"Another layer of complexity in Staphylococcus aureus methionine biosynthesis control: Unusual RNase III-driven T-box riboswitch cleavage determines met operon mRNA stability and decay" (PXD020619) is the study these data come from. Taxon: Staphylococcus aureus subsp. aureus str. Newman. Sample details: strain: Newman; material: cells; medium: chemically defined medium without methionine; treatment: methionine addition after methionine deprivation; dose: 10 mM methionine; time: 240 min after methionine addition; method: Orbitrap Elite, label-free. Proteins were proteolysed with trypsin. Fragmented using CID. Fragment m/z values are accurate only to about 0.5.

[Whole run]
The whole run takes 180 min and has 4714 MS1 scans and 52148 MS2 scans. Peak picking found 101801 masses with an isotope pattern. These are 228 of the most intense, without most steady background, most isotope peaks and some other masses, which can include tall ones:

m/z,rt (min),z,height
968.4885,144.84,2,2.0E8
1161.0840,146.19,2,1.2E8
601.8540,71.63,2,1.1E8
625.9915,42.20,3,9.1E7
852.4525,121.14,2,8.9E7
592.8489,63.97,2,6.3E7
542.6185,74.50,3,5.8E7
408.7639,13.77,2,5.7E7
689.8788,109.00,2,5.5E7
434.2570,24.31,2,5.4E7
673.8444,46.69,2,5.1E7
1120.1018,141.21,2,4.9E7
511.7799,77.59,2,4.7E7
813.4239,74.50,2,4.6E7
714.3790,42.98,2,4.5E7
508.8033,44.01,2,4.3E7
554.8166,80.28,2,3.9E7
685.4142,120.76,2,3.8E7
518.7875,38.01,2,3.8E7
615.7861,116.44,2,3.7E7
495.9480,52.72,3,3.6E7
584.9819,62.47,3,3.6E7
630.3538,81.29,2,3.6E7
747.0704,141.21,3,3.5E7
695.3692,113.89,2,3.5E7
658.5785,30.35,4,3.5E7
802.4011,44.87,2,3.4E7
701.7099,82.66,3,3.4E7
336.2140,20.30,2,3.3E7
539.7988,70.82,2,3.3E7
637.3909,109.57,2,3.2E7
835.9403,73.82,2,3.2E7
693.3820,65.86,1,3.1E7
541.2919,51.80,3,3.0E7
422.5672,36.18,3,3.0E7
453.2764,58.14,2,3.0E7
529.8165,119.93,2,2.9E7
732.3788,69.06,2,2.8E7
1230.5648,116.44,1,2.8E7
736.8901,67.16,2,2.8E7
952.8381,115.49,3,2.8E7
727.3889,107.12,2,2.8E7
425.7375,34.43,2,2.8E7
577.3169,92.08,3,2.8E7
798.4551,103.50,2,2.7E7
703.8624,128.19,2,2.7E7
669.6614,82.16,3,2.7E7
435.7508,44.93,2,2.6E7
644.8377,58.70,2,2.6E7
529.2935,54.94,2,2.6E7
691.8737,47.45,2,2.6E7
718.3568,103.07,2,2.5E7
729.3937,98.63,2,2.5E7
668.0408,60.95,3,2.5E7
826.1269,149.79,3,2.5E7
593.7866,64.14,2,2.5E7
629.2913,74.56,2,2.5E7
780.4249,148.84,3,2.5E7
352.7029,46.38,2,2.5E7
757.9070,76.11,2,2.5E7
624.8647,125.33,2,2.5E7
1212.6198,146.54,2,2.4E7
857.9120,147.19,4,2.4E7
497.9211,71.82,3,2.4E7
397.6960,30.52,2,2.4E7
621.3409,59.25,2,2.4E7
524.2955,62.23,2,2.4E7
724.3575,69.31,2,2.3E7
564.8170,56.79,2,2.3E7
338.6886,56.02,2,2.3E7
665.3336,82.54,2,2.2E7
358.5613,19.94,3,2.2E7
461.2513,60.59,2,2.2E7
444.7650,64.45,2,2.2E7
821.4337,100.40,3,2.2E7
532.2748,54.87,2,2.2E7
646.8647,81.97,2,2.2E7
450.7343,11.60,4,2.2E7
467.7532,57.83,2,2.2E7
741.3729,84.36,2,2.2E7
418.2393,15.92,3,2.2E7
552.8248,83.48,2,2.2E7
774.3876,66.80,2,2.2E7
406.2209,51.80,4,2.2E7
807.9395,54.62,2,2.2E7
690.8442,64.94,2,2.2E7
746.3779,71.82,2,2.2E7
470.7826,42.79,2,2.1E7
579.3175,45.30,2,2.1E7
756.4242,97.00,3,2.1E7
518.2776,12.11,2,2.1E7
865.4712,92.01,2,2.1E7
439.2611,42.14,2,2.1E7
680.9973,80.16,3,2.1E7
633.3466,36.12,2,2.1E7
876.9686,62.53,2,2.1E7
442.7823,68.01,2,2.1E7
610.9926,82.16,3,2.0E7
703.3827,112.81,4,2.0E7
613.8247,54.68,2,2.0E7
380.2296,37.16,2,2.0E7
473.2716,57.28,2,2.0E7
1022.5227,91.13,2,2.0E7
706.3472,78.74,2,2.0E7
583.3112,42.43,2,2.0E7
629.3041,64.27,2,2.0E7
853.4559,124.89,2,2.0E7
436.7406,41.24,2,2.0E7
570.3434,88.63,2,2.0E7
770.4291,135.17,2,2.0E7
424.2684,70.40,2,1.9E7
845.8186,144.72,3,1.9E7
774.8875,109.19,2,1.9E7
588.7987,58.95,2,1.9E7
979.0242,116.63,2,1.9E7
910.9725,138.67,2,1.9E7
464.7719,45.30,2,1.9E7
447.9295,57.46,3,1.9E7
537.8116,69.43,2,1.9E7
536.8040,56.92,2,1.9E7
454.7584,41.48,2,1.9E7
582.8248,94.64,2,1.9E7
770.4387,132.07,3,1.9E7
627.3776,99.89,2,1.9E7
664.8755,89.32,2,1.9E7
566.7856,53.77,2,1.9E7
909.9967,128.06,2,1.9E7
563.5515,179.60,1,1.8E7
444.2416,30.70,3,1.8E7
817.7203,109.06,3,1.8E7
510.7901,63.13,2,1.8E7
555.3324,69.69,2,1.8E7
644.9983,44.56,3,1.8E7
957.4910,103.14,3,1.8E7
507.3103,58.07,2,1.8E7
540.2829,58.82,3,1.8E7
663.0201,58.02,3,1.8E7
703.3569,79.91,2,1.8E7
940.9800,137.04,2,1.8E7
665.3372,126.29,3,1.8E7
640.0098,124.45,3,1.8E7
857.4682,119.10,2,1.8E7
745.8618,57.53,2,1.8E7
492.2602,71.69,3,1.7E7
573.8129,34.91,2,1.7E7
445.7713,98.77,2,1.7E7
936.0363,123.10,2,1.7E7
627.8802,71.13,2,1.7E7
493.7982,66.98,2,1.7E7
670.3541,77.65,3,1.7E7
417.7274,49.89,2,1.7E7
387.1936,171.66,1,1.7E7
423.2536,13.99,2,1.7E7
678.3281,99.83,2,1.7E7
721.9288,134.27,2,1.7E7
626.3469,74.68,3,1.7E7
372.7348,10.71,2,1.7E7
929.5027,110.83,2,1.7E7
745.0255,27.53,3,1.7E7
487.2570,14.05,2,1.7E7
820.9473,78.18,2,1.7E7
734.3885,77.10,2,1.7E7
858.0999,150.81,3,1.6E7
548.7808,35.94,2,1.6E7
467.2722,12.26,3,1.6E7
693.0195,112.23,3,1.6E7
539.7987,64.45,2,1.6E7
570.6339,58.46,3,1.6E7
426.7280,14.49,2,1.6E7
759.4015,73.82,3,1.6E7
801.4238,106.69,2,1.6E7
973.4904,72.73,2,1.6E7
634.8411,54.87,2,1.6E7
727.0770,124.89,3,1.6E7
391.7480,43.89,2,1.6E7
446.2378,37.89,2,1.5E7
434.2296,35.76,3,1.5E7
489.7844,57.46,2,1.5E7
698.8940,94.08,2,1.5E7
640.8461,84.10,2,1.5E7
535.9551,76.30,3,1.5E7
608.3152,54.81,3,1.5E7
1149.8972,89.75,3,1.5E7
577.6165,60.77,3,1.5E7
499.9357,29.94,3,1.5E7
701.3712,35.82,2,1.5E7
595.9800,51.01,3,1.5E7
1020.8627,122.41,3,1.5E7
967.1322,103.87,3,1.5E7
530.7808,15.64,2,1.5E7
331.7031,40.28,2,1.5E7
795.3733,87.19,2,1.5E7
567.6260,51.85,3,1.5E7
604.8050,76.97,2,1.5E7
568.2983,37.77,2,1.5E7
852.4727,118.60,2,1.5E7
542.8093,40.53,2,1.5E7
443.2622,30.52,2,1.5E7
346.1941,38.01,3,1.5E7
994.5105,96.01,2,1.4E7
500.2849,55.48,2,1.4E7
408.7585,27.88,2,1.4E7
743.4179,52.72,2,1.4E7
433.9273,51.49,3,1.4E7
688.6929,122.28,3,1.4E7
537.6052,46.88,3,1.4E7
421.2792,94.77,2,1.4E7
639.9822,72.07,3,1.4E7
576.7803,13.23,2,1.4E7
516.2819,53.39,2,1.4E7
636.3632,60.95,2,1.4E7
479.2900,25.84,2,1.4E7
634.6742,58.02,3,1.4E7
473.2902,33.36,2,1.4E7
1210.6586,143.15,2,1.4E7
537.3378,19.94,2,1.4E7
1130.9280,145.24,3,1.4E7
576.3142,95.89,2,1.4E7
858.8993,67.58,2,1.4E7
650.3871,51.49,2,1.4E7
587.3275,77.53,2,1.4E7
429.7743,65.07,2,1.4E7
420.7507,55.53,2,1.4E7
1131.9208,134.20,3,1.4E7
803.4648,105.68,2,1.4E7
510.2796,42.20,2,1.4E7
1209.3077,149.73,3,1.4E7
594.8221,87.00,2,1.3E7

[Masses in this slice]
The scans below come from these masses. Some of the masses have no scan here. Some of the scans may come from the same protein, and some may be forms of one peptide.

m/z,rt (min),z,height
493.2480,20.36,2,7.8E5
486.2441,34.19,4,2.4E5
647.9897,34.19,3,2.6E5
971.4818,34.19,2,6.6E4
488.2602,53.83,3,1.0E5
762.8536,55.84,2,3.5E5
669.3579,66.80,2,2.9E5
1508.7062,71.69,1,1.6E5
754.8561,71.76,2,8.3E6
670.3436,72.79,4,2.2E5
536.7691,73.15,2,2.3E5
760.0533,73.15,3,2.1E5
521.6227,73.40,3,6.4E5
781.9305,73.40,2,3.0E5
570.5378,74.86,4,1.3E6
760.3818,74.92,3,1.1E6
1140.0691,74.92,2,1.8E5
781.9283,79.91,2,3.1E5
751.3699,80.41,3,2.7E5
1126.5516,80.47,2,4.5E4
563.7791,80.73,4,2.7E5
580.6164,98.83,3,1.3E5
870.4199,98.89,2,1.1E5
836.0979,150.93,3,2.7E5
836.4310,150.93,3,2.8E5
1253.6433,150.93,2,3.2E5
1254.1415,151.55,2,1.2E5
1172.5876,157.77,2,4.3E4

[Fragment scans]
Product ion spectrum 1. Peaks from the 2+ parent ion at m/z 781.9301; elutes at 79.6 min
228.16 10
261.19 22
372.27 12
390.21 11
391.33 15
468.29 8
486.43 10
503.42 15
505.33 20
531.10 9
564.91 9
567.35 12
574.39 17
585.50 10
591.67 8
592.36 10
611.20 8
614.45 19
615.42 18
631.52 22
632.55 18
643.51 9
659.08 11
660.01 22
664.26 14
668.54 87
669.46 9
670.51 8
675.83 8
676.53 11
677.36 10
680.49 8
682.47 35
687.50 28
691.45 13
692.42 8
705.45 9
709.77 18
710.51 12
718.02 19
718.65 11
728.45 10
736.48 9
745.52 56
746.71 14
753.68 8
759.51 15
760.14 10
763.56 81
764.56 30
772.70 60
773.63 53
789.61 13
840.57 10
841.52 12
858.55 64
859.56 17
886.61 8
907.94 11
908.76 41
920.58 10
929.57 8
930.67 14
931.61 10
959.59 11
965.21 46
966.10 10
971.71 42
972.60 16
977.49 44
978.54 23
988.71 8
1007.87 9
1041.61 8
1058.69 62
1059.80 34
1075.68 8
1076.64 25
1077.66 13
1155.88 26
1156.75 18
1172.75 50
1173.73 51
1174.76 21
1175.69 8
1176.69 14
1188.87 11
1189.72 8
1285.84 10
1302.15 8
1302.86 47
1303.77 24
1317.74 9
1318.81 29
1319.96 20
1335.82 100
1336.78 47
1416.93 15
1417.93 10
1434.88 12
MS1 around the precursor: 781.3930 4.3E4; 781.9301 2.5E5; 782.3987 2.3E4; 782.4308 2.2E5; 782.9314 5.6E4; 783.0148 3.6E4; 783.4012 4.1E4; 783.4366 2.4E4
Sequences that fit: {"[Carbamidomethyl]-AVYNSILNKLENK": 0.90}
Source protein: Thioredoxin (ACR79_12645, W8UWE2)
Peak labels:
m/z 228.16: b2
m/z 261.19: y2
m/z 372.27: y3-H2O
m/z 390.21: y3
m/z 391.33: b3
m/z 486.43: y8++ or y4-NH3
m/z 503.42: y4
m/z 505.33: b4
m/z 574.39: b5-H2O
m/z 592.36: b5
m/z 614.45: y5-NH3
m/z 631.52: y5
m/z 668.54: y11++
m/z 687.50: b6-H2O
m/z 705.45: b6
m/z 718.02: y12++
m/z 728.45: y6-NH3
m/z 745.52: y6
m/z 746.71: y6 iso1
m/z 772.70: precursor-H2O++
m/z 840.57: y7-H2O
m/z 841.52: y7-NH3
m/z 858.55: y7
m/z 859.56: y7 iso1
m/z 971.71: y8
m/z 972.60: y8 iso1
m/z 1041.61: y9-NH3
m/z 1058.69: y9
m/z 1059.80: y9 iso1
m/z 1172.75: y10
m/z 1173.73: b10
m/z 1174.76: b10 iso1
m/z 1285.84: b11-NH3
m/z 1302.86: b11
m/z 1303.77: b11 iso1
m/z 1318.81: y11-NH3
m/z 1319.96: y11-NH3 iso1
m/z 1335.82: y11
m/z 1336.78: y11 iso1
m/z 1416.93: b12 or y12-H2O
m/z 1434.88: y12

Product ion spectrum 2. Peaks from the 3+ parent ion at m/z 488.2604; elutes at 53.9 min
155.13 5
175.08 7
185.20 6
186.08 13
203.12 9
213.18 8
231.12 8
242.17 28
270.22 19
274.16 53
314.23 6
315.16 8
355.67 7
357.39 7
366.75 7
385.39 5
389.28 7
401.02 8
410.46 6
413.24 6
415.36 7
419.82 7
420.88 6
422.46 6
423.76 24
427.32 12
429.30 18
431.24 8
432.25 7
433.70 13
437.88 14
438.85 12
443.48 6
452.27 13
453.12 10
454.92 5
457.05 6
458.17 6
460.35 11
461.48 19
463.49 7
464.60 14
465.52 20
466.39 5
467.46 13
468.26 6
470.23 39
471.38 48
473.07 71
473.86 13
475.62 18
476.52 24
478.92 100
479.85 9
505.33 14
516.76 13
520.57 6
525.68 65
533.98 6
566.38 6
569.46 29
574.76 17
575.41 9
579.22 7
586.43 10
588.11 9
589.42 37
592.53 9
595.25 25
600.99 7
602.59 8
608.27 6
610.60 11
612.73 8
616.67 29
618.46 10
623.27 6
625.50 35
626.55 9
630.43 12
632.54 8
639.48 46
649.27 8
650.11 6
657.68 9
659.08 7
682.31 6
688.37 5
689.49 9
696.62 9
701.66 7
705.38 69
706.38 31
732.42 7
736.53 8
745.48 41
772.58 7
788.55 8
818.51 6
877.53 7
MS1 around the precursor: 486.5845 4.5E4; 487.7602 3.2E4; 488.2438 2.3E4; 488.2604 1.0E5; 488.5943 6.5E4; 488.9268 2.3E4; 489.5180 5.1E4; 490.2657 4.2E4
Sequences that fit: {"ANEVQK[Carbamidomethyl]FVTDVR": 0.85}
Source protein: Thioredoxin (ACR79_12645, W8UWE2)
Peak labels:
m/z 175.08: y1
m/z 186.08: b2
m/z 274.16: y2
m/z 315.16: b3
m/z 389.28: y3
m/z 437.88: b7++
m/z 461.48: y7++
m/z 525.68: y8++
m/z 574.76: y9++
m/z 586.43: b10-H2O++
m/z 589.42: y5
m/z 595.25: b10++
m/z 639.48: y10++
m/z 696.62: y11++
m/z 736.53: y6

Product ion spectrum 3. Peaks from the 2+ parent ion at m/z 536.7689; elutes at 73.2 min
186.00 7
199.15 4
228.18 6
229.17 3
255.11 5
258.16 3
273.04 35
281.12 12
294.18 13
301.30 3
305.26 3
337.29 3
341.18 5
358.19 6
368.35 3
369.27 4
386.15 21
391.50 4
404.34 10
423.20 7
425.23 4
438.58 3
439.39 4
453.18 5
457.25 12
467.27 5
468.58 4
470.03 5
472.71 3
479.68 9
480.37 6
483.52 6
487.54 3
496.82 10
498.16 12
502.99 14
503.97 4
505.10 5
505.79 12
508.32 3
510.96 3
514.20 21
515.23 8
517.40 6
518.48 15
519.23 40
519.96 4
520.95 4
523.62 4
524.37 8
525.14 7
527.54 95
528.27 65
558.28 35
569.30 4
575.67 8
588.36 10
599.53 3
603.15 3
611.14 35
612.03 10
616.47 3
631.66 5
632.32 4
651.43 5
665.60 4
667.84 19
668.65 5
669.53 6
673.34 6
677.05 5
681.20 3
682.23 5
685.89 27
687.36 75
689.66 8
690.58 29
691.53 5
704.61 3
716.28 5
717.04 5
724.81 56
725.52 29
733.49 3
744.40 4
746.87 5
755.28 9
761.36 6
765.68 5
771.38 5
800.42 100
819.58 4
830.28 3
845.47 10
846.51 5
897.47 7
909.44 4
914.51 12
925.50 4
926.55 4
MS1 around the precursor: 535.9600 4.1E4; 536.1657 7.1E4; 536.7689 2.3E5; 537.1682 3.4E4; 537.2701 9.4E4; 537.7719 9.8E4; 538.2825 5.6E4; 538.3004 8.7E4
Sequences that fit: {"[Carbamidomethyl]-TNLETYFK": 0.65}
Source protein: Thioredoxin (ACR79_12645, W8UWE2), if the peptide is right
Peak labels:
m/z 255.11: b2-H2O
m/z 273.04: b2
m/z 294.18: y2
m/z 358.19: a3
m/z 369.27: b3-NH3
m/z 386.15: b3
m/z 457.25: y3
m/z 498.16: b4-NH3
m/z 527.54: precursor-H2O++
m/z 558.28: y4
m/z 687.36: y5
m/z 761.36: b6-H2O
m/z 800.42: y6
m/z 897.47: y7-NH3
m/z 909.44: b7-NH3
m/z 914.51: y7

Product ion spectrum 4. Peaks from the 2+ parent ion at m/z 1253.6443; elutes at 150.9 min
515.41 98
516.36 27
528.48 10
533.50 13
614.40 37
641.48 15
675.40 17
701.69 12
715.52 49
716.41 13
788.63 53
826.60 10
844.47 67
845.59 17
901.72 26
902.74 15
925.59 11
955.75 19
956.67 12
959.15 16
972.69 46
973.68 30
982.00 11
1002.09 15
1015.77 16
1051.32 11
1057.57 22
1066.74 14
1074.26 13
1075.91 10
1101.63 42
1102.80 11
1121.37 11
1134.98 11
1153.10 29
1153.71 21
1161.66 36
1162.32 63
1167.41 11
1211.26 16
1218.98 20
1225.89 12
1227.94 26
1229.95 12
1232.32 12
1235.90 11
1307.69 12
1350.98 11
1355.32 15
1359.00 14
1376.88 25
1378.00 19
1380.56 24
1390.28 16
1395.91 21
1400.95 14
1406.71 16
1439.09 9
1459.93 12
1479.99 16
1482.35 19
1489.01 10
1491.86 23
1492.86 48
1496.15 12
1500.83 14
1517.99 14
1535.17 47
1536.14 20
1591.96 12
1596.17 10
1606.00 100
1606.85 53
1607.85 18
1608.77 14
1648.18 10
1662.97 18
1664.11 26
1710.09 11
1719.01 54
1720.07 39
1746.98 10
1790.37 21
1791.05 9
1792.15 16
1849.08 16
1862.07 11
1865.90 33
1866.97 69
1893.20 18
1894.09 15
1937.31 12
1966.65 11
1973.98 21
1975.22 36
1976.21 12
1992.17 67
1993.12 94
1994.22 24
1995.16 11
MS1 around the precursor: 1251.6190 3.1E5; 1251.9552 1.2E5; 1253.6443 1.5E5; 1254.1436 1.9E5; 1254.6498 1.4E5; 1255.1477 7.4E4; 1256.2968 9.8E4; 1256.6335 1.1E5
Sequences that fit: {"AIPIFVFLNDQFEQETVWGPR": 0.99}
Source protein: Thioredoxin (ACR79_12645, W8UWE2)
Peak labels:
m/z 515.41: y4
m/z 516.36: y4 iso1
m/z 614.40: y5
m/z 641.48: b6
m/z 715.52: y6
m/z 716.41: y6 iso1
m/z 788.63: b7
m/z 826.60: y7-H2O
m/z 844.47: y7
m/z 845.59: y7 iso1
m/z 901.72: b8
m/z 902.74: b8 iso1
m/z 972.69: y8
m/z 973.68: y8 iso1
m/z 1015.77: b9
m/z 1101.63: y9
m/z 1102.80: y9 iso1
m/z 1161.66: y19++
m/z 1376.88: y11
m/z 1378.00: y11 iso1
m/z 1491.86: y12
m/z 1517.99: b13-NH3
m/z 1606.00: y13
m/z 1606.85: y13 iso1
m/z 1662.97: b14
m/z 1719.01: y14
m/z 1720.07: y14 iso1
m/z 1792.15: b15
m/z 1865.90: y15
m/z 1893.20: b16
m/z 1894.09: b16 iso1
m/z 1992.17: b17
m/z 1993.12: b17 iso1

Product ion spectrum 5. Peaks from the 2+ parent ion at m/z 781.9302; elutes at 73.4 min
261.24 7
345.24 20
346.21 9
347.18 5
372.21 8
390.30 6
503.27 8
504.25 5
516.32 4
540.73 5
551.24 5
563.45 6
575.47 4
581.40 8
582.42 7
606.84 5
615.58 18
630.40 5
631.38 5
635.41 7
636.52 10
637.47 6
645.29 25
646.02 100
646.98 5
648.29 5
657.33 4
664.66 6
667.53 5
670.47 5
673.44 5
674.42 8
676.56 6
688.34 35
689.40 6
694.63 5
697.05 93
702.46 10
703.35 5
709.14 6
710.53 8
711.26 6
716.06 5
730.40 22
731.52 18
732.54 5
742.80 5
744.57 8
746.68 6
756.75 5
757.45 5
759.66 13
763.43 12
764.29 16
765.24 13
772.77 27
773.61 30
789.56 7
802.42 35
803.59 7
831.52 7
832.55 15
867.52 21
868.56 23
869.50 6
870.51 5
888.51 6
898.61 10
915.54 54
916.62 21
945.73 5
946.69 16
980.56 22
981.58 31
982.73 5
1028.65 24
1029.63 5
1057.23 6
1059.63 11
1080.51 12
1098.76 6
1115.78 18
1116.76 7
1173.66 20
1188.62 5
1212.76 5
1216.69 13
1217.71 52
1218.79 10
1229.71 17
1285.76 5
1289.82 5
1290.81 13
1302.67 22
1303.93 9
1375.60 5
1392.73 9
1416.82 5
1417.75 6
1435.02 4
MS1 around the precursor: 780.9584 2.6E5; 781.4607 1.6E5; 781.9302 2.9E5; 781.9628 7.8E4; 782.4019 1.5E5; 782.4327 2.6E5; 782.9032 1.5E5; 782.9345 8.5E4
The same precursor as scan 1, but 6 min earlier. A modification may sit on another residue here, which would move the fragments between the two sites. Recurring here: scan 1's b10, b11, y2, y3 and y4.
Sequences that fit: {"AVYNSILNK[Carbamidomethyl]LENK": 0.75}
Source protein: Thioredoxin (ACR79_12645, W8UWE2), if the peptide is right
Peak labels:
m/z 261.24: y2
m/z 372.21: y3-H2O
m/z 390.30: y3
m/z 503.27: y4
m/z 615.58: y10++
m/z 630.40: b6-H2O
m/z 631.38: b6-NH3
m/z 648.29: b6
m/z 670.47: y5-H2O
m/z 688.34: y5
m/z 689.40: y5 iso1
m/z 697.05: y11++
m/z 772.77: precursor-H2O++
m/z 802.42: y6
m/z 803.59: y6 iso1
m/z 915.54: y7
m/z 916.62: y7 iso1
m/z 1028.65: y8
m/z 1029.63: y8 iso1
m/z 1115.78: y9
m/z 1116.76: y9 iso1
m/z 1173.66: b10
m/z 1212.76: y10-NH3
m/z 1229.71: y10
m/z 1285.76: b11-NH3
m/z 1302.67: b11
m/z 1392.73: y11
m/z 1416.82: b12

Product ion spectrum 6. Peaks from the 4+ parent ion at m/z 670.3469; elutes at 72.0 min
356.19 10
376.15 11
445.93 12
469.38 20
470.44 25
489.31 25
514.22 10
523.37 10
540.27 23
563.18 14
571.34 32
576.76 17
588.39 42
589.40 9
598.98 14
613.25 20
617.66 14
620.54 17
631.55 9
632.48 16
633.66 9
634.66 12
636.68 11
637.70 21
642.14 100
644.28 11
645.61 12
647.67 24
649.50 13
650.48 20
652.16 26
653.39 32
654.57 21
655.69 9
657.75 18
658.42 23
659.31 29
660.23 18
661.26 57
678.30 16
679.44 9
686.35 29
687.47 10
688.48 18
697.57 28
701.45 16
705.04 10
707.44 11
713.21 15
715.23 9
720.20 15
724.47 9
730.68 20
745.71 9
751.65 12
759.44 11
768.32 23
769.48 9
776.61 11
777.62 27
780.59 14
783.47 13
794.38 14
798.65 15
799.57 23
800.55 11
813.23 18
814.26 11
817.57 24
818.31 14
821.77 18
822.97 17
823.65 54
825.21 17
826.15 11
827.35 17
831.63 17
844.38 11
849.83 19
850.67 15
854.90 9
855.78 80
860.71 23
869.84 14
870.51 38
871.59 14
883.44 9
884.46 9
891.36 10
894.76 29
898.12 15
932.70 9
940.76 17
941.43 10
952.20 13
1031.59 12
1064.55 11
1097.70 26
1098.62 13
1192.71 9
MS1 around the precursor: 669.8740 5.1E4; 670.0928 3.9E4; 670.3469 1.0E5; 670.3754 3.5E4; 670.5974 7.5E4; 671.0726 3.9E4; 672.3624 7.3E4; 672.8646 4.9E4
Sequences that fit: {"LPSKDHPDYADLEKETHLVISNR isolated at M+1": 0.99}
Source protein: Thioredoxin (ACR79_12645, W8UWE2)
Peak labels:
m/z 376.15: y3
m/z 489.31: y4
m/z 571.34: y5-NH3
m/z 588.39: y5
m/z 589.40: y5 iso1
m/z 620.54: b11++
m/z 678.30: b6
m/z 679.44: b6 iso1
m/z 701.45: y6
m/z 720.20: y12++
m/z 777.62: y13++
m/z 813.23: y14++
m/z 855.78: y22+++
m/z 894.76: y15++
m/z 952.20: y16++

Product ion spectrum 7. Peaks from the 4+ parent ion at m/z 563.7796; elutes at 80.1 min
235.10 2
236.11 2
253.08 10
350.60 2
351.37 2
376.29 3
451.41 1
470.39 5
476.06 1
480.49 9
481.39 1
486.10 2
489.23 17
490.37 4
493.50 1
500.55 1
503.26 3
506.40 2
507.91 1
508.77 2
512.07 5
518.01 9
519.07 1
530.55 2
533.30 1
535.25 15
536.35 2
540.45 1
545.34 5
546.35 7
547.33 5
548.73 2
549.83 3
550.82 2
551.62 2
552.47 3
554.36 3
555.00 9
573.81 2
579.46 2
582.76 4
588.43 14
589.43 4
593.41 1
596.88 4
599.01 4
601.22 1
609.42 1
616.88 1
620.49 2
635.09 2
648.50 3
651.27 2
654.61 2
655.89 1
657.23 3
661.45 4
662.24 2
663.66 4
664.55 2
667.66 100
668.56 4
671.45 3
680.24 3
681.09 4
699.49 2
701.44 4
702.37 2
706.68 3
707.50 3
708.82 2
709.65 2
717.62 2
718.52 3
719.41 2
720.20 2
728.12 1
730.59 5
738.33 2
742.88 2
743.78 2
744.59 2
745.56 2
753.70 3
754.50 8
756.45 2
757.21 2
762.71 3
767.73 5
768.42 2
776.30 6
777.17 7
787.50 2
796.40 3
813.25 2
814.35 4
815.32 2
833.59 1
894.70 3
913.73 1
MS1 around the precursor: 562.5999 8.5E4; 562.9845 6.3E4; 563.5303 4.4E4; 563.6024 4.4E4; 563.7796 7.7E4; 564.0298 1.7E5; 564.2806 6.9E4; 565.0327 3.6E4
Sequences that fit: {"DHPDYADLEKETHLVISNR": 0.99}
Source protein: Thioredoxin (ACR79_12645, W8UWE2)
Peak labels:
m/z 235.10: b2-H2O
m/z 253.08: b2
m/z 376.29: y3
m/z 480.49: y12+++
m/z 489.23: y4
m/z 490.37: y4 iso1
m/z 518.01: b13+++
m/z 535.25: y9++
m/z 588.43: y5
m/z 589.43: y5 iso1
m/z 667.66: y17+++
m/z 701.44: y6
m/z 702.37: y6 iso1
m/z 814.35: b7
m/z 815.32: b7 iso1

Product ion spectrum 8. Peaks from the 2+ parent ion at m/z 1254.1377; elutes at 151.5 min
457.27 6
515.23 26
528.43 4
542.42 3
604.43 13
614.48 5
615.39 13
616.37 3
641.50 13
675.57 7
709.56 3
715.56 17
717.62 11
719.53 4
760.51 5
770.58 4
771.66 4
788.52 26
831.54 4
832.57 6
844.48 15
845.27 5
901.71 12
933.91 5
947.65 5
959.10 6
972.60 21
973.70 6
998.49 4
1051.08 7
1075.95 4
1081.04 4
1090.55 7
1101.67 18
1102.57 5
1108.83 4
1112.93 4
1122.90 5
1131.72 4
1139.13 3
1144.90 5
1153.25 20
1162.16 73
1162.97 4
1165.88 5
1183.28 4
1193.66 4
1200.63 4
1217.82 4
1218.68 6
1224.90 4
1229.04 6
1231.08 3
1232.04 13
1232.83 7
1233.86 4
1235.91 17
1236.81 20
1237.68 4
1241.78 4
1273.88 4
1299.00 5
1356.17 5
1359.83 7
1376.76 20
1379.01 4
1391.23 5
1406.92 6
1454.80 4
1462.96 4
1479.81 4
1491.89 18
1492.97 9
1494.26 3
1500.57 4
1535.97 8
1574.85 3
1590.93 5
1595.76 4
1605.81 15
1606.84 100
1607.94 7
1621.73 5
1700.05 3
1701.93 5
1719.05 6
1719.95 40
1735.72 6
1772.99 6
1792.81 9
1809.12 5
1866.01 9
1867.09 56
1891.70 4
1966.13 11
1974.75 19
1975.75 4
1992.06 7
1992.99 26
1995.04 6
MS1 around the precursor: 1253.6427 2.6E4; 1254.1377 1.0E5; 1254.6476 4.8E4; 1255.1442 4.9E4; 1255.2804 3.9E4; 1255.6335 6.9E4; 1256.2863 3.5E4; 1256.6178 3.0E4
Compared with scan 4, the neutral mass is about 0.99 Da heavier. The peaks in common include that scan's y5, y6, y7, y8, y9, y11, y12 and y19++.
Sequences that fit: {"AIPIFVFLN[Deamidated]DQFEQETVWGPR": 0.98}
Source protein: Thioredoxin (ACR79_12645, W8UWE2)
Peak labels:
m/z 515.23: y4
m/z 542.42: b5
m/z 614.48: y5
m/z 641.50: b6
m/z 715.56: y6
m/z 760.51: a7
m/z 770.58: b7-H2O
m/z 788.52: b7
m/z 844.48: y7
m/z 901.71: b8
m/z 972.60: y8
m/z 973.70: y8 iso1
m/z 1101.67: y9
m/z 1102.57: y9 iso1
m/z 1131.72: b10
m/z 1153.25: y19-H2O++
m/z 1162.16: y19++
m/z 1241.78: b11-H2O
m/z 1359.83: y11-NH3
m/z 1376.76: y11
m/z 1406.92: b12
m/z 1491.89: y12
m/z 1492.97: y12 iso1
m/z 1535.97: b13
m/z 1606.84: y13
m/z 1607.94: y13 iso1
m/z 1701.93: y14-H2O
m/z 1719.95: y14
m/z 1792.81: b15
m/z 1866.01: a16
m/z 1867.09: y15
m/z 1966.13: y16
m/z 1992.99: b17

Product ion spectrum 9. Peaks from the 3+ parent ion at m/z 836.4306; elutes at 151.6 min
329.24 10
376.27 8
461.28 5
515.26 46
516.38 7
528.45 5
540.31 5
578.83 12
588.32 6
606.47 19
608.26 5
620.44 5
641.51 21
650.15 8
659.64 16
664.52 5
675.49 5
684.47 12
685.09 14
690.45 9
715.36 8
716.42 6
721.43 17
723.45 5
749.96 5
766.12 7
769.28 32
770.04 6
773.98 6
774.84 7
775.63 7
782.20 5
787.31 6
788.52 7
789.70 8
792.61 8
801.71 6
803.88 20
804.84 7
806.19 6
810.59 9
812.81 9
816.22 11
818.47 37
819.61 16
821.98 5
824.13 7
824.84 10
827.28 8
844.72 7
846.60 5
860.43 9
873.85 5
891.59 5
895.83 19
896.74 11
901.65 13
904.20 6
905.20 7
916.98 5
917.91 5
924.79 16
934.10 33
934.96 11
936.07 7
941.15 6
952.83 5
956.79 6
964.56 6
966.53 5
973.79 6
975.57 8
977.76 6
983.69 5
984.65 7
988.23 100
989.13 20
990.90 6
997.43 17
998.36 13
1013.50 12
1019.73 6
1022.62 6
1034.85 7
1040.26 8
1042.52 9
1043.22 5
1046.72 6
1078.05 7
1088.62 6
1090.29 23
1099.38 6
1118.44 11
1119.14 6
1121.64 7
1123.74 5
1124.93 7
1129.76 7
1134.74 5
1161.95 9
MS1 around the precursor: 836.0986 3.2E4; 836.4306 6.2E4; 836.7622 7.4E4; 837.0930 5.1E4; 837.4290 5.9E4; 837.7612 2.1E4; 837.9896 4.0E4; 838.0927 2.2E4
Sequences that fit: {"AIPIFVFLNDQFEQ[Deamidated]ETVWGPR": 0.40, "AIPIFVFLNDQ[Deamidated]FEQETVWGPR": 0.20, "AIPIFVFLN[Deamidated]DQFEQETVWGPR": 0.15}
Source protein: Thioredoxin (ACR79_12645, W8UWE2), if the peptide is right
Peak labels (best match):
m/z 329.24: y3
m/z 515.26: y4
m/z 516.38: y4 iso1
m/z 641.51: b6
m/z 788.52: b7
m/z 803.88: y13++
m/z 860.43: y14++
m/z 901.65: b8
m/z 934.10: y15++
m/z 988.23: b17-H2O++
m/z 1090.29: b18++
m/z 1161.95: y19++

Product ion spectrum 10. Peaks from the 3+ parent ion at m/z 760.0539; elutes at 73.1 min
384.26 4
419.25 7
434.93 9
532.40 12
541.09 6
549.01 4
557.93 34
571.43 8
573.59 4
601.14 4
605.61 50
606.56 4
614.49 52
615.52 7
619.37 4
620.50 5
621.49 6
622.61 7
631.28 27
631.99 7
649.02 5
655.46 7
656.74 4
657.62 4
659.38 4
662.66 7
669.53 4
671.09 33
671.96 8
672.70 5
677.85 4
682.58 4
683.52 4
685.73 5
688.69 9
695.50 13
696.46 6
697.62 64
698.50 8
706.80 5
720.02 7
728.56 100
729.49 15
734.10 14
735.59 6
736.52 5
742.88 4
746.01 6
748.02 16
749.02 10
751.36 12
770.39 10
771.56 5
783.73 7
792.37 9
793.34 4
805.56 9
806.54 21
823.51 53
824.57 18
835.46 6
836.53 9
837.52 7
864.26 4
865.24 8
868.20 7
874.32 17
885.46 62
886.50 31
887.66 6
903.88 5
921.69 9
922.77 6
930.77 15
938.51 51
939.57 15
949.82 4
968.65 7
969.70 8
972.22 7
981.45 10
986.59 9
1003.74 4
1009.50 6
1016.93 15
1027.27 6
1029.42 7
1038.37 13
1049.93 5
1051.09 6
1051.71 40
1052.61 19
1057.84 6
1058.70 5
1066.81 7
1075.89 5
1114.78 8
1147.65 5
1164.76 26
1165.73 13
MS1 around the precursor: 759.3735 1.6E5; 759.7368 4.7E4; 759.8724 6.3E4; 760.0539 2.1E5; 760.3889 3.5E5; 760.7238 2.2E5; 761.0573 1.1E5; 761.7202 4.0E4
Sequences that fit: {"VFHRDDDTKLIDQYLTNGK": 0.99}
Source protein: Thioredoxin (ACR79_12645, W8UWE2)
Peak labels:
m/z 384.26: b3
m/z 419.25: y4
m/z 532.40: y5
m/z 557.93: b9++
m/z 605.61: b10-H2O++
m/z 614.49: b10++
m/z 655.46: b5
m/z 671.09: b11++
m/z 695.50: y6
m/z 696.46: y6 iso1
m/z 697.62: y12++
m/z 728.56: b12++
m/z 770.39: b6
m/z 771.56: b6 iso1
m/z 792.37: b13++
m/z 805.56: y7-H2O
m/z 806.54: y7-NH3
m/z 823.51: y7
m/z 824.57: y7 iso1
m/z 865.24: b14-H2O++
m/z 874.32: b14++
m/z 885.46: b7
m/z 886.50: b7 iso1
m/z 921.69: b15-H2O++
m/z 930.77: b15++
m/z 938.51: y8
m/z 939.57: y8 iso1
m/z 981.45: b16++
m/z 986.59: b8
m/z 1016.93: y17++
m/z 1038.37: b17++
m/z 1051.71: y9
m/z 1052.61: y9 iso1
m/z 1164.76: y10
m/z 1165.73: y10 iso1

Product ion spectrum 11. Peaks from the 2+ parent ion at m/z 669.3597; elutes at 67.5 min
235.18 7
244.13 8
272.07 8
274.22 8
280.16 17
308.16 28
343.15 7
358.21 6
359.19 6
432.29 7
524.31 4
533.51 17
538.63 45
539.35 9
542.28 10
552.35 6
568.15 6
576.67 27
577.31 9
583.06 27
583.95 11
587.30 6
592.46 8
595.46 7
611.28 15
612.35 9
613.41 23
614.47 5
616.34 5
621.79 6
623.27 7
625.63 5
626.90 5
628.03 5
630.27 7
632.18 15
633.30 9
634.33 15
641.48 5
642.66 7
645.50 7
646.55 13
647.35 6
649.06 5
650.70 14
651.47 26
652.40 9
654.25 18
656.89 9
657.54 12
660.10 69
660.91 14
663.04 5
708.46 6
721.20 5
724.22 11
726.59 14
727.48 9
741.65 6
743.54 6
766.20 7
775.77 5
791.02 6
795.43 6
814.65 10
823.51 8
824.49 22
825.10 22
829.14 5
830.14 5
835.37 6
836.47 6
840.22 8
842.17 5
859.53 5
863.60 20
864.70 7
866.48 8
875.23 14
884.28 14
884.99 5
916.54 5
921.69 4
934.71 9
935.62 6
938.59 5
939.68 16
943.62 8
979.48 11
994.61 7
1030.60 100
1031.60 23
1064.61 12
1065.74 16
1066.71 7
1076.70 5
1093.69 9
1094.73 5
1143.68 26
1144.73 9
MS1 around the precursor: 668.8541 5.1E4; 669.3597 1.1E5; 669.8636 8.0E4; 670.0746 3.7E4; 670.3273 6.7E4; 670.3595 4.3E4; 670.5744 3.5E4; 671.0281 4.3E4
Sequences that fit: {"H[Carbamidomethyl]ISEALNLEVR": 0.50, "[Carbamidomethyl]-HISEALNLEVR": 0.35}
Source protein: Thioredoxin (ACR79_12645, W8UWE2)
Peak labels (best match):
m/z 274.22: y2
m/z 280.16: a2
m/z 308.16: b2
m/z 524.31: b4
m/z 577.31: b5-H2O
m/z 595.46: b5
m/z 613.41: y5-NH3
m/z 614.47: y5-NH3 iso1
m/z 630.27: y5
m/z 660.10: precursor-H2O++
m/z 708.46: b6
m/z 743.54: y6
m/z 814.65: y7
m/z 943.62: y8
m/z 1030.60: y9
m/z 1031.60: y9 iso1
m/z 1064.61: b9
m/z 1143.68: y10
m/z 1144.73: y10 iso1

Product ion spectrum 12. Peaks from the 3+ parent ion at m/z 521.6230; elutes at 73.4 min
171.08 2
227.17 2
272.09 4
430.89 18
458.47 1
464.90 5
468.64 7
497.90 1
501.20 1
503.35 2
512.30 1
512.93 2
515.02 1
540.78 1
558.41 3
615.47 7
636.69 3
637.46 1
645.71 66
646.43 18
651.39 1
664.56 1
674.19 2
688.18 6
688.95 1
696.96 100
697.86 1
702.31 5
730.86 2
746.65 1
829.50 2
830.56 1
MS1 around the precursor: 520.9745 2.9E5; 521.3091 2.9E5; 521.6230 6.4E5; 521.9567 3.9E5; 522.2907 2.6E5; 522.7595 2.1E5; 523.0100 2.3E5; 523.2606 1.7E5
Sequences that fit: {"AVYNSILNK[Carbamidomethyl]LENK": 0.70}
Source protein: Thioredoxin (ACR79_12645, W8UWE2), if the peptide is right
Peak labels:
m/z 171.08: b2
m/z 464.90: y11+++
m/z 503.35: y4
m/z 558.41: y9++
m/z 615.47: y10++
m/z 696.96: y11++

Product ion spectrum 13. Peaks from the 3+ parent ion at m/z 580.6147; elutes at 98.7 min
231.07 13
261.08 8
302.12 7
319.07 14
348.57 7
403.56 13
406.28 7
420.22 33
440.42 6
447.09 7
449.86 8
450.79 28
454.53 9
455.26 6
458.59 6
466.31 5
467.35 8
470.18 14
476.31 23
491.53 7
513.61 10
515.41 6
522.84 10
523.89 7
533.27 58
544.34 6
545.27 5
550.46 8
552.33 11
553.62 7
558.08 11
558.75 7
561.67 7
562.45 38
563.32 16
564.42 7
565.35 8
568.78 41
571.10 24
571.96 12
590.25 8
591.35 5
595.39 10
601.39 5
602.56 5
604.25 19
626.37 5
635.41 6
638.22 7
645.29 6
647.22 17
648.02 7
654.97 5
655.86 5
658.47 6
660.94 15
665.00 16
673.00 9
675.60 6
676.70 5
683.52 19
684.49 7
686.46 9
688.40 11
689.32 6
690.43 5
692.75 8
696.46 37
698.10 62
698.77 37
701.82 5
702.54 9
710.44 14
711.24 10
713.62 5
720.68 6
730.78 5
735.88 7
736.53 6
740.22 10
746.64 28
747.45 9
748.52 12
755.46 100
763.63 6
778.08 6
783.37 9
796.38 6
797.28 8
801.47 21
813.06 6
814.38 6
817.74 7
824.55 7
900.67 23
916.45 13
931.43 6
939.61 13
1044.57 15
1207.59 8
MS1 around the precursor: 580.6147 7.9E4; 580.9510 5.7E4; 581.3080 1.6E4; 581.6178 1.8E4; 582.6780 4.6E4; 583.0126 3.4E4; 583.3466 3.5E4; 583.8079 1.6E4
Sequences that fit: {"DDDTKLIDQYLTN[Deamidated]GK": 0.95}
Source protein: Thioredoxin (ACR79_12645, W8UWE2)
Peak labels:
m/z 231.07: b2
m/z 319.07: y3
m/z 420.22: y4
m/z 447.09: b4
m/z 449.86: b8-H2O++
m/z 470.18: y8++
m/z 515.41: y5-H2O
m/z 522.84: b9++
m/z 533.27: y5
m/z 595.39: b10-H2O++
m/z 604.25: b10++
m/z 647.22: y11++
m/z 660.94: b11++
m/z 688.40: b6
m/z 689.32: b6 iso1
m/z 696.46: y6
m/z 698.10: y12++
m/z 702.54: b12-H2O++
m/z 746.64: y13-H2O++
m/z 755.46: y13++
m/z 797.28: b14++
m/z 801.47: b7
m/z 813.06: y14++
m/z 824.55: y7
m/z 916.45: b8
m/z 939.61: y8
m/z 1044.57: b9
m/z 1207.59: b10

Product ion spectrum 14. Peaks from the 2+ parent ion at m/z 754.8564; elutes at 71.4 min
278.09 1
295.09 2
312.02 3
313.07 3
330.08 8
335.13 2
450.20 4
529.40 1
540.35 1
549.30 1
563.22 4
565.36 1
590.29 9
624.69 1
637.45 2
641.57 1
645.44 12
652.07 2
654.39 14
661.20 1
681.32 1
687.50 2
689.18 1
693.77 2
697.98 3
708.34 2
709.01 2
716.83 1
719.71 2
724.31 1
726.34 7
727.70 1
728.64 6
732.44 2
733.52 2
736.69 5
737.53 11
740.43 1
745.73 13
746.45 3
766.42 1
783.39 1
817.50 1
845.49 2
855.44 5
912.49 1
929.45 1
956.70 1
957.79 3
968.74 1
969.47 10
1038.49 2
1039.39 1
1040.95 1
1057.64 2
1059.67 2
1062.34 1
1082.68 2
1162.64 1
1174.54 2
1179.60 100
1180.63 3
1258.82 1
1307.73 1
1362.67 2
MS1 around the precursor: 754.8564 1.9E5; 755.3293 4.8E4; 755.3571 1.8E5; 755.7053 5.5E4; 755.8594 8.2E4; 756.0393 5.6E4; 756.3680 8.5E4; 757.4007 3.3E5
Sequences that fit: {"NSQPLNEYIDGMK": 0.99}
Source protein: Thioredoxin (ACR79_12645, W8UWE2)
Peak labels:
m/z 312.02: b3-H2O
m/z 313.07: b3-NH3
m/z 330.08: b3
m/z 450.20: y4
m/z 563.22: y5
m/z 590.29: y10++
m/z 645.44: y11-H2O++
m/z 654.39: b6 or y11++
m/z 697.98: y12++
m/z 708.34: y6-H2O
m/z 726.34: y6
m/z 745.73: precursor-H2O++
m/z 855.44: y7
m/z 969.47: y8
m/z 1059.67: b9
m/z 1179.60: y10
m/z 1180.63: y10 iso1

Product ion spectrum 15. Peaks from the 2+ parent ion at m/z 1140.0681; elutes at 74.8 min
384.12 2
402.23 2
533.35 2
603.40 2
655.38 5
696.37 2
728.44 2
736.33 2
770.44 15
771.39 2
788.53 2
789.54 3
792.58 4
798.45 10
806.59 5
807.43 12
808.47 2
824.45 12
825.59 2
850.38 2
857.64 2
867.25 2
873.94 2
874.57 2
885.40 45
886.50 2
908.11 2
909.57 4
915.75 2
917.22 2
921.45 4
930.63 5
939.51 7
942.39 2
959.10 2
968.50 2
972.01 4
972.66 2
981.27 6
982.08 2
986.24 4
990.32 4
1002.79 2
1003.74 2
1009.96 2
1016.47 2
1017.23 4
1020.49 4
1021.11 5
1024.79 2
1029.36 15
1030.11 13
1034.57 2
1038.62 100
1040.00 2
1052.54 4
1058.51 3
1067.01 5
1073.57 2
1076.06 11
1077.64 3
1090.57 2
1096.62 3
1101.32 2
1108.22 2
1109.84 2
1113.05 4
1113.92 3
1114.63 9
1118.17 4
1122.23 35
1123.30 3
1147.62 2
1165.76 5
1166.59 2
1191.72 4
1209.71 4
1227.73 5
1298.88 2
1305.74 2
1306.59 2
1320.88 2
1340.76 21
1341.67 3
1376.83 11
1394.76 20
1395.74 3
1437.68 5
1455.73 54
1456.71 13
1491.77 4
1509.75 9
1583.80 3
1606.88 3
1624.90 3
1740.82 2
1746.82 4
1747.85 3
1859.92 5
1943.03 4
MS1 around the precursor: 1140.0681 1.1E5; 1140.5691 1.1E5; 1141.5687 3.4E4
Against scan 10, this peptide measures about 0.98 Da heavier. Shared peaks include scan 10's b5, b6, b7, b17++ and y17++.
Sequences that fit: {"VFHRDDDTKLIDQYLTN[Deamidated]GK": 0.98}
Source protein: Thioredoxin (ACR79_12645, W8UWE2)
Peak labels:
m/z 533.35: y5
m/z 655.38: b5
m/z 696.37: y6
m/z 770.44: b6
m/z 771.39: b6 iso1
m/z 807.43: y7-NH3
m/z 808.47: y7-NH3 iso1
m/z 824.45: y7
m/z 825.59: y7 iso1
m/z 885.40: b7
m/z 886.50: b7 iso1
m/z 921.45: y8-H2O
m/z 939.51: y8
m/z 968.50: b8-H2O
m/z 1017.23: y17++
m/z 1034.57: y9-H2O
m/z 1038.62: b17++
m/z 1052.54: y9
m/z 1090.57: y18++
m/z 1096.62: b9-H2O
m/z 1114.63: b9
m/z 1147.62: y10-H2O
m/z 1165.76: y10
m/z 1166.59: y10 iso1
m/z 1209.71: b10-H2O
m/z 1227.73: b10
m/z 1340.76: b11
m/z 1341.67: b11 iso1
m/z 1376.83: y12-H2O
m/z 1394.76: y12
m/z 1395.74: y12 iso1
m/z 1437.68: b12-H2O
m/z 1455.73: b12
m/z 1456.71: b12 iso1
m/z 1491.77: y13-H2O
m/z 1509.75: y13
m/z 1583.80: b13
m/z 1606.88: y14-H2O
m/z 1624.90: y14
m/z 1746.82: b14
m/z 1747.85: b14 iso1
m/z 1859.92: b15
m/z 1943.03: b16-H2O

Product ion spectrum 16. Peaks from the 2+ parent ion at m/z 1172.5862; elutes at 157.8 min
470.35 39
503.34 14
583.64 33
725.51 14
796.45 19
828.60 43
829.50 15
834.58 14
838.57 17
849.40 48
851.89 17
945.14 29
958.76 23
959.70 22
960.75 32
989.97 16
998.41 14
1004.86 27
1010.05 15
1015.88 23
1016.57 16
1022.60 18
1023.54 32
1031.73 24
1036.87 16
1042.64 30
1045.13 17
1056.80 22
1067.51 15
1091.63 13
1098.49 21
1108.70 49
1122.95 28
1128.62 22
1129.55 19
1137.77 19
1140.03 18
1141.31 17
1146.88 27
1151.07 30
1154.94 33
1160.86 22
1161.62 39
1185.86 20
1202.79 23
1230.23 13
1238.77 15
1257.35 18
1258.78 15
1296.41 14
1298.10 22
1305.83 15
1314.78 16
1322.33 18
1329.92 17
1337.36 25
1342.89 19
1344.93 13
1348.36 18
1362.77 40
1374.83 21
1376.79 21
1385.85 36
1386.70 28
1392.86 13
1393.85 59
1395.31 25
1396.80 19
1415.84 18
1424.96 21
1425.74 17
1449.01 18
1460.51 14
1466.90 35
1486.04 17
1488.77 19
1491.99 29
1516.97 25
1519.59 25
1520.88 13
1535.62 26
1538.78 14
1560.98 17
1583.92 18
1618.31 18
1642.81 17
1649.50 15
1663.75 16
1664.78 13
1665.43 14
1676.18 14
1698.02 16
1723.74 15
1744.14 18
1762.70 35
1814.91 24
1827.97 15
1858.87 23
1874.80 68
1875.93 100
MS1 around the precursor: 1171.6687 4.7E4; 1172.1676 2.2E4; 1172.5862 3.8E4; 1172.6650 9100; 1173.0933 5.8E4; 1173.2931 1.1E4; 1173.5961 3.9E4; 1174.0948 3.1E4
Sequences that fit: not identified

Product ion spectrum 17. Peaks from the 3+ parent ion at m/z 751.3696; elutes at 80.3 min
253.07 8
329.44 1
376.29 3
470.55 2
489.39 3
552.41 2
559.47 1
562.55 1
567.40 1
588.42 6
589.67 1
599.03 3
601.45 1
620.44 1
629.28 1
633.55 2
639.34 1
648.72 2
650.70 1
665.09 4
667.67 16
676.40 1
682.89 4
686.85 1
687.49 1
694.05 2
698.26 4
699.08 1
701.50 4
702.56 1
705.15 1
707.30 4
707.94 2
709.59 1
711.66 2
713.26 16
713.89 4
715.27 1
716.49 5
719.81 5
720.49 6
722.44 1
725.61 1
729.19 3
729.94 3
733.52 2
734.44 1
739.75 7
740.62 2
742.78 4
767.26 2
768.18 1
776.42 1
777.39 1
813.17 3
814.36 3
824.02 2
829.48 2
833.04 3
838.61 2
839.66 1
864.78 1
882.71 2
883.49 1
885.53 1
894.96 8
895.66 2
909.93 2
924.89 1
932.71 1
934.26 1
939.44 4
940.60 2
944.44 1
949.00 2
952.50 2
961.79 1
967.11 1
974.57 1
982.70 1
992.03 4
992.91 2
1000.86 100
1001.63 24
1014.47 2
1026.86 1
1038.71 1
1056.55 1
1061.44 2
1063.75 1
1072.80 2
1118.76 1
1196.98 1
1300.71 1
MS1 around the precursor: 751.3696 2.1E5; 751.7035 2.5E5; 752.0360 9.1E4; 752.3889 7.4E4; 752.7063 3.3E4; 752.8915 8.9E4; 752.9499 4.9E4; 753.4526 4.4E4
Same neutral mass as scan 7, in a different charge state and at about the same time. Shared peaks include scan 7's b2, y3, y4, y5, y6 and y17+++.
Sequences that fit: {"DHPDYADLEKETHLVISNR": 0.99}
Source protein: Thioredoxin (ACR79_12645, W8UWE2)
Peak labels:
m/z 253.07: b2
m/z 376.29: y3
m/z 489.39: y4
m/z 588.42: y5
m/z 599.03: y10++
m/z 667.67: y17+++
m/z 701.50: y6
m/z 702.56: y6 iso1
m/z 707.94: b12++
m/z 713.26: y18+++
m/z 813.17: y14++
m/z 833.04: b14++
m/z 838.61: y7
m/z 839.66: y7 iso1
m/z 882.71: b15++
m/z 1000.86: y17++

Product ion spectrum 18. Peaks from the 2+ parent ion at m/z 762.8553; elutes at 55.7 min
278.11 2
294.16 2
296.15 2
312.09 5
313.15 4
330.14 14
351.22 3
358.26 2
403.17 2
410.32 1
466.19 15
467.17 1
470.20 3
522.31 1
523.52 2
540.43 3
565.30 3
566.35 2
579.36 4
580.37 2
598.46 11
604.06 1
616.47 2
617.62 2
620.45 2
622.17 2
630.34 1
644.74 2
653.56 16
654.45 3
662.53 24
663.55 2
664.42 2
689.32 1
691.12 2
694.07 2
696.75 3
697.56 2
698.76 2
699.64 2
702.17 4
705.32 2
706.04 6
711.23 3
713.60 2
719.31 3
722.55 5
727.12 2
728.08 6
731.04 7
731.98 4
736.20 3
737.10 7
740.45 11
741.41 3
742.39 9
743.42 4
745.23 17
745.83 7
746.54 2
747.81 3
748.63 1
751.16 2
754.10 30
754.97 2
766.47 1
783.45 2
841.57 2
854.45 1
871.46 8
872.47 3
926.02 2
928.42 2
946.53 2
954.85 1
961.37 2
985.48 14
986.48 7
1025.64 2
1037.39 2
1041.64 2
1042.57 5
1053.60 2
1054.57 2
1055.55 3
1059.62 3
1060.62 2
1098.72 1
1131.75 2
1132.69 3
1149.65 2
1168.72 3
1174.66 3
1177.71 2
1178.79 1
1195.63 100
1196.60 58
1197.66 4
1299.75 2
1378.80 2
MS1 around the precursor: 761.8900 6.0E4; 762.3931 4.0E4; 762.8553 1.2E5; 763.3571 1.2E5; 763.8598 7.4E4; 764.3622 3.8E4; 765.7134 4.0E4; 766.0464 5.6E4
Compared with scan 14, the neutral mass is about 16.00 Da heavier. The peaks in common include that scan's b3 and b9. Shifted by that mass: scan 14's y4 to 466.19, y5 to 579.36, y6 to 742.39, y7 to 871.46, y8 to 985.48.
Sequences that fit: {"NSQPLNEYIDGM[Oxidation]K": 0.99}
Source protein: Thioredoxin (ACR79_12645, W8UWE2)
Peak labels:
m/z 312.09: b3-H2O
m/z 330.14: b3
m/z 351.22: y3
m/z 466.19: y4
m/z 467.17: y4 iso1
m/z 540.43: b5
m/z 579.36: y5
m/z 580.37: y5 iso1
m/z 598.46: y10++
m/z 653.56: y11-H2O++
m/z 662.53: y11++
m/z 706.04: y12++
m/z 742.39: y6
m/z 743.42: y6 iso1
m/z 754.10: precursor-H2O++
m/z 783.45: b7
m/z 871.46: y7
m/z 872.47: y7 iso1
m/z 985.48: y8
m/z 986.48: y8 iso1
m/z 1042.57: b9-NH3
m/z 1059.62: b9
m/z 1060.62: b9 iso1
m/z 1174.66: b10
m/z 1195.63: y10
m/z 1196.60: y10 iso1

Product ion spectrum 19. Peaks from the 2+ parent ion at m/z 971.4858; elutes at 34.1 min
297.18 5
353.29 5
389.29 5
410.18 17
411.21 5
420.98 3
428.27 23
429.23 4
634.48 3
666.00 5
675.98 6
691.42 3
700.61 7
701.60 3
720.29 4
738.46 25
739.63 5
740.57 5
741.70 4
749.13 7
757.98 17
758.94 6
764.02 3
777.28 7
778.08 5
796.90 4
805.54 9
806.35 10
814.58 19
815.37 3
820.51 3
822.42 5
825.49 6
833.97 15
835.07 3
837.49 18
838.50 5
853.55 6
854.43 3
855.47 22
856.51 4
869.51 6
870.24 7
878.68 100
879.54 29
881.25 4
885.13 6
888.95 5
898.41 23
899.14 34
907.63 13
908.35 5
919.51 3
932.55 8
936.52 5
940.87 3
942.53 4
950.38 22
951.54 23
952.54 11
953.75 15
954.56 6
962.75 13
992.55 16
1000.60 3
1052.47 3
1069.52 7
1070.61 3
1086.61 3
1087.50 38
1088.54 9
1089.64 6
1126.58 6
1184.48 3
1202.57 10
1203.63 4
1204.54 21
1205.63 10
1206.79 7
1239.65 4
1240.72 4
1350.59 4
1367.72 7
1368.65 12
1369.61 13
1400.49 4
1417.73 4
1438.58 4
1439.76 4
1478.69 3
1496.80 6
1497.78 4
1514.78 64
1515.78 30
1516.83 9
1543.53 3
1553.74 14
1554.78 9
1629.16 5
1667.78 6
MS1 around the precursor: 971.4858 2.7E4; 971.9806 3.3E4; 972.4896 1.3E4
Sequences that fit: {"ADKLPSKDHPDYADLEK": 0.99}
Source protein: Thioredoxin (ACR79_12645, W8UWE2)
Peak labels:
m/z 297.18: b3-H2O
m/z 389.29: y3
m/z 410.18: b4-H2O
m/z 428.27: b4
m/z 429.23: b4 iso1
m/z 738.46: y6
m/z 739.63: y6 iso1
m/z 757.98: y13++
m/z 805.54: y14-H2O++
m/z 814.58: y14++
m/z 833.97: b15++
m/z 837.49: b8-H2O
m/z 853.55: y7
m/z 854.43: y7 iso1
m/z 855.47: b8
m/z 856.51: b8 iso1
m/z 878.68: y15++
m/z 898.41: b16++
m/z 932.55: y8-H2O
m/z 950.38: y8
m/z 962.75: precursor-H2O++
m/z 992.55: b9
m/z 1069.52: y9-H2O
m/z 1070.61: y9-H2O iso1
m/z 1087.50: y9
m/z 1088.54: y9 iso1
m/z 1184.48: y10-H2O
m/z 1202.57: y10
m/z 1203.63: y10 iso1
m/z 1204.54: b11
m/z 1205.63: b11 iso1
m/z 1350.59: b12-NH3
m/z 1367.72: b12
m/z 1417.73: y12
m/z 1438.58: b13
m/z 1439.76: b13 iso1
m/z 1496.80: y13-H2O
m/z 1514.78: y13
m/z 1515.78: y13 iso1
m/z 1553.74: b14
m/z 1554.78: b14 iso1

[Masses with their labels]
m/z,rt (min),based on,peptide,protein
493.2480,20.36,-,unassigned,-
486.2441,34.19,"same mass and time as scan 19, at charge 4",ADKLPSKDHPDYADLEK,Thioredoxin (W8UWE2)
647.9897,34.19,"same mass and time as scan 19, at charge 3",ADKLPSKDHPDYADLEK,Thioredoxin (W8UWE2)
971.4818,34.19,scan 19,ADKLPSKDHPDYADLEK,Thioredoxin (W8UWE2)
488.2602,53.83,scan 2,ANEVQK[Carbamidomethyl]FVTDVR,Thioredoxin (W8UWE2)
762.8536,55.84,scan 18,NSQPLNEYIDGM[Oxidation]K,Thioredoxin (W8UWE2)
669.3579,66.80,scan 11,H[Carbamidomethyl]ISEALNLEVR (site uncertain),Thioredoxin (W8UWE2)
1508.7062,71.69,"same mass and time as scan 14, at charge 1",NSQPLNEYIDGMK,Thioredoxin (W8UWE2)
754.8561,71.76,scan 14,NSQPLNEYIDGMK,Thioredoxin (W8UWE2)
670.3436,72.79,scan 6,LPSKDHPDYADLEKETHLVISNR isolated at M+1,Thioredoxin (W8UWE2)
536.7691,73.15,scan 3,[Carbamidomethyl]-TNLETYFK (uncertain),"Thioredoxin (W8UWE2), if the peptide is right"
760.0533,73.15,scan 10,VFHRDDDTKLIDQYLTNGK,Thioredoxin (W8UWE2)
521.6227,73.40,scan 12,AVYNSILNK[Carbamidomethyl]LENK (uncertain),"Thioredoxin (W8UWE2), if the peptide is right"
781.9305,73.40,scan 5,AVYNSILNK[Carbamidomethyl]LENK (uncertain),"Thioredoxin (W8UWE2), if the peptide is right"
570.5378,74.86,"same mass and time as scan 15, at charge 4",VFHRDDDTKLIDQYLTN[Deamidated]GK,Thioredoxin (W8UWE2)
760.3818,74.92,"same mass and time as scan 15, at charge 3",VFHRDDDTKLIDQYLTN[Deamidated]GK,Thioredoxin (W8UWE2)
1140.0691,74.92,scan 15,VFHRDDDTKLIDQYLTN[Deamidated]GK,Thioredoxin (W8UWE2)
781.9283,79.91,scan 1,[Carbamidomethyl]-AVYNSILNKLENK,Thioredoxin (W8UWE2)
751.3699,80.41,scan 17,DHPDYADLEKETHLVISNR,Thioredoxin (W8UWE2)
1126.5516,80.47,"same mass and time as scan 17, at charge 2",DHPDYADLEKETHLVISNR,Thioredoxin (W8UWE2)
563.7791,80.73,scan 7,DHPDYADLEKETHLVISNR,Thioredoxin (W8UWE2)
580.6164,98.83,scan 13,DDDTKLIDQYLTN[Deamidated]GK,Thioredoxin (W8UWE2)
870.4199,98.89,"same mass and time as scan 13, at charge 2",DDDTKLIDQYLTN[Deamidated]GK,Thioredoxin (W8UWE2)
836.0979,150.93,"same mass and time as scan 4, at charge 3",AIPIFVFLNDQFEQETVWGPR,Thioredoxin (W8UWE2)
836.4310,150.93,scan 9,AIPIFVFLNDQFEQ[Deamidated]ETVWGPR (only a guess),"Thioredoxin (W8UWE2), if the peptide is right"
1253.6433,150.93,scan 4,AIPIFVFLNDQFEQETVWGPR,Thioredoxin (W8UWE2)
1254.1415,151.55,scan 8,AIPIFVFLN[Deamidated]DQFEQETVWGPR,Thioredoxin (W8UWE2)
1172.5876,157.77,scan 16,unassigned,-

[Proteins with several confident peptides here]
- Scans 1, 2, 4, 6, 7, 8, 10, 11, 13, 14, 15, 17, 18 and 19: 10 peptides of Thioredoxin (ACR79_12645, W8UWE2). These scans cover residues 10-22, 75-104, 107-165 and 175-187 of its 187 residues. Scans 3, 5, 9 and 12 may belong here too.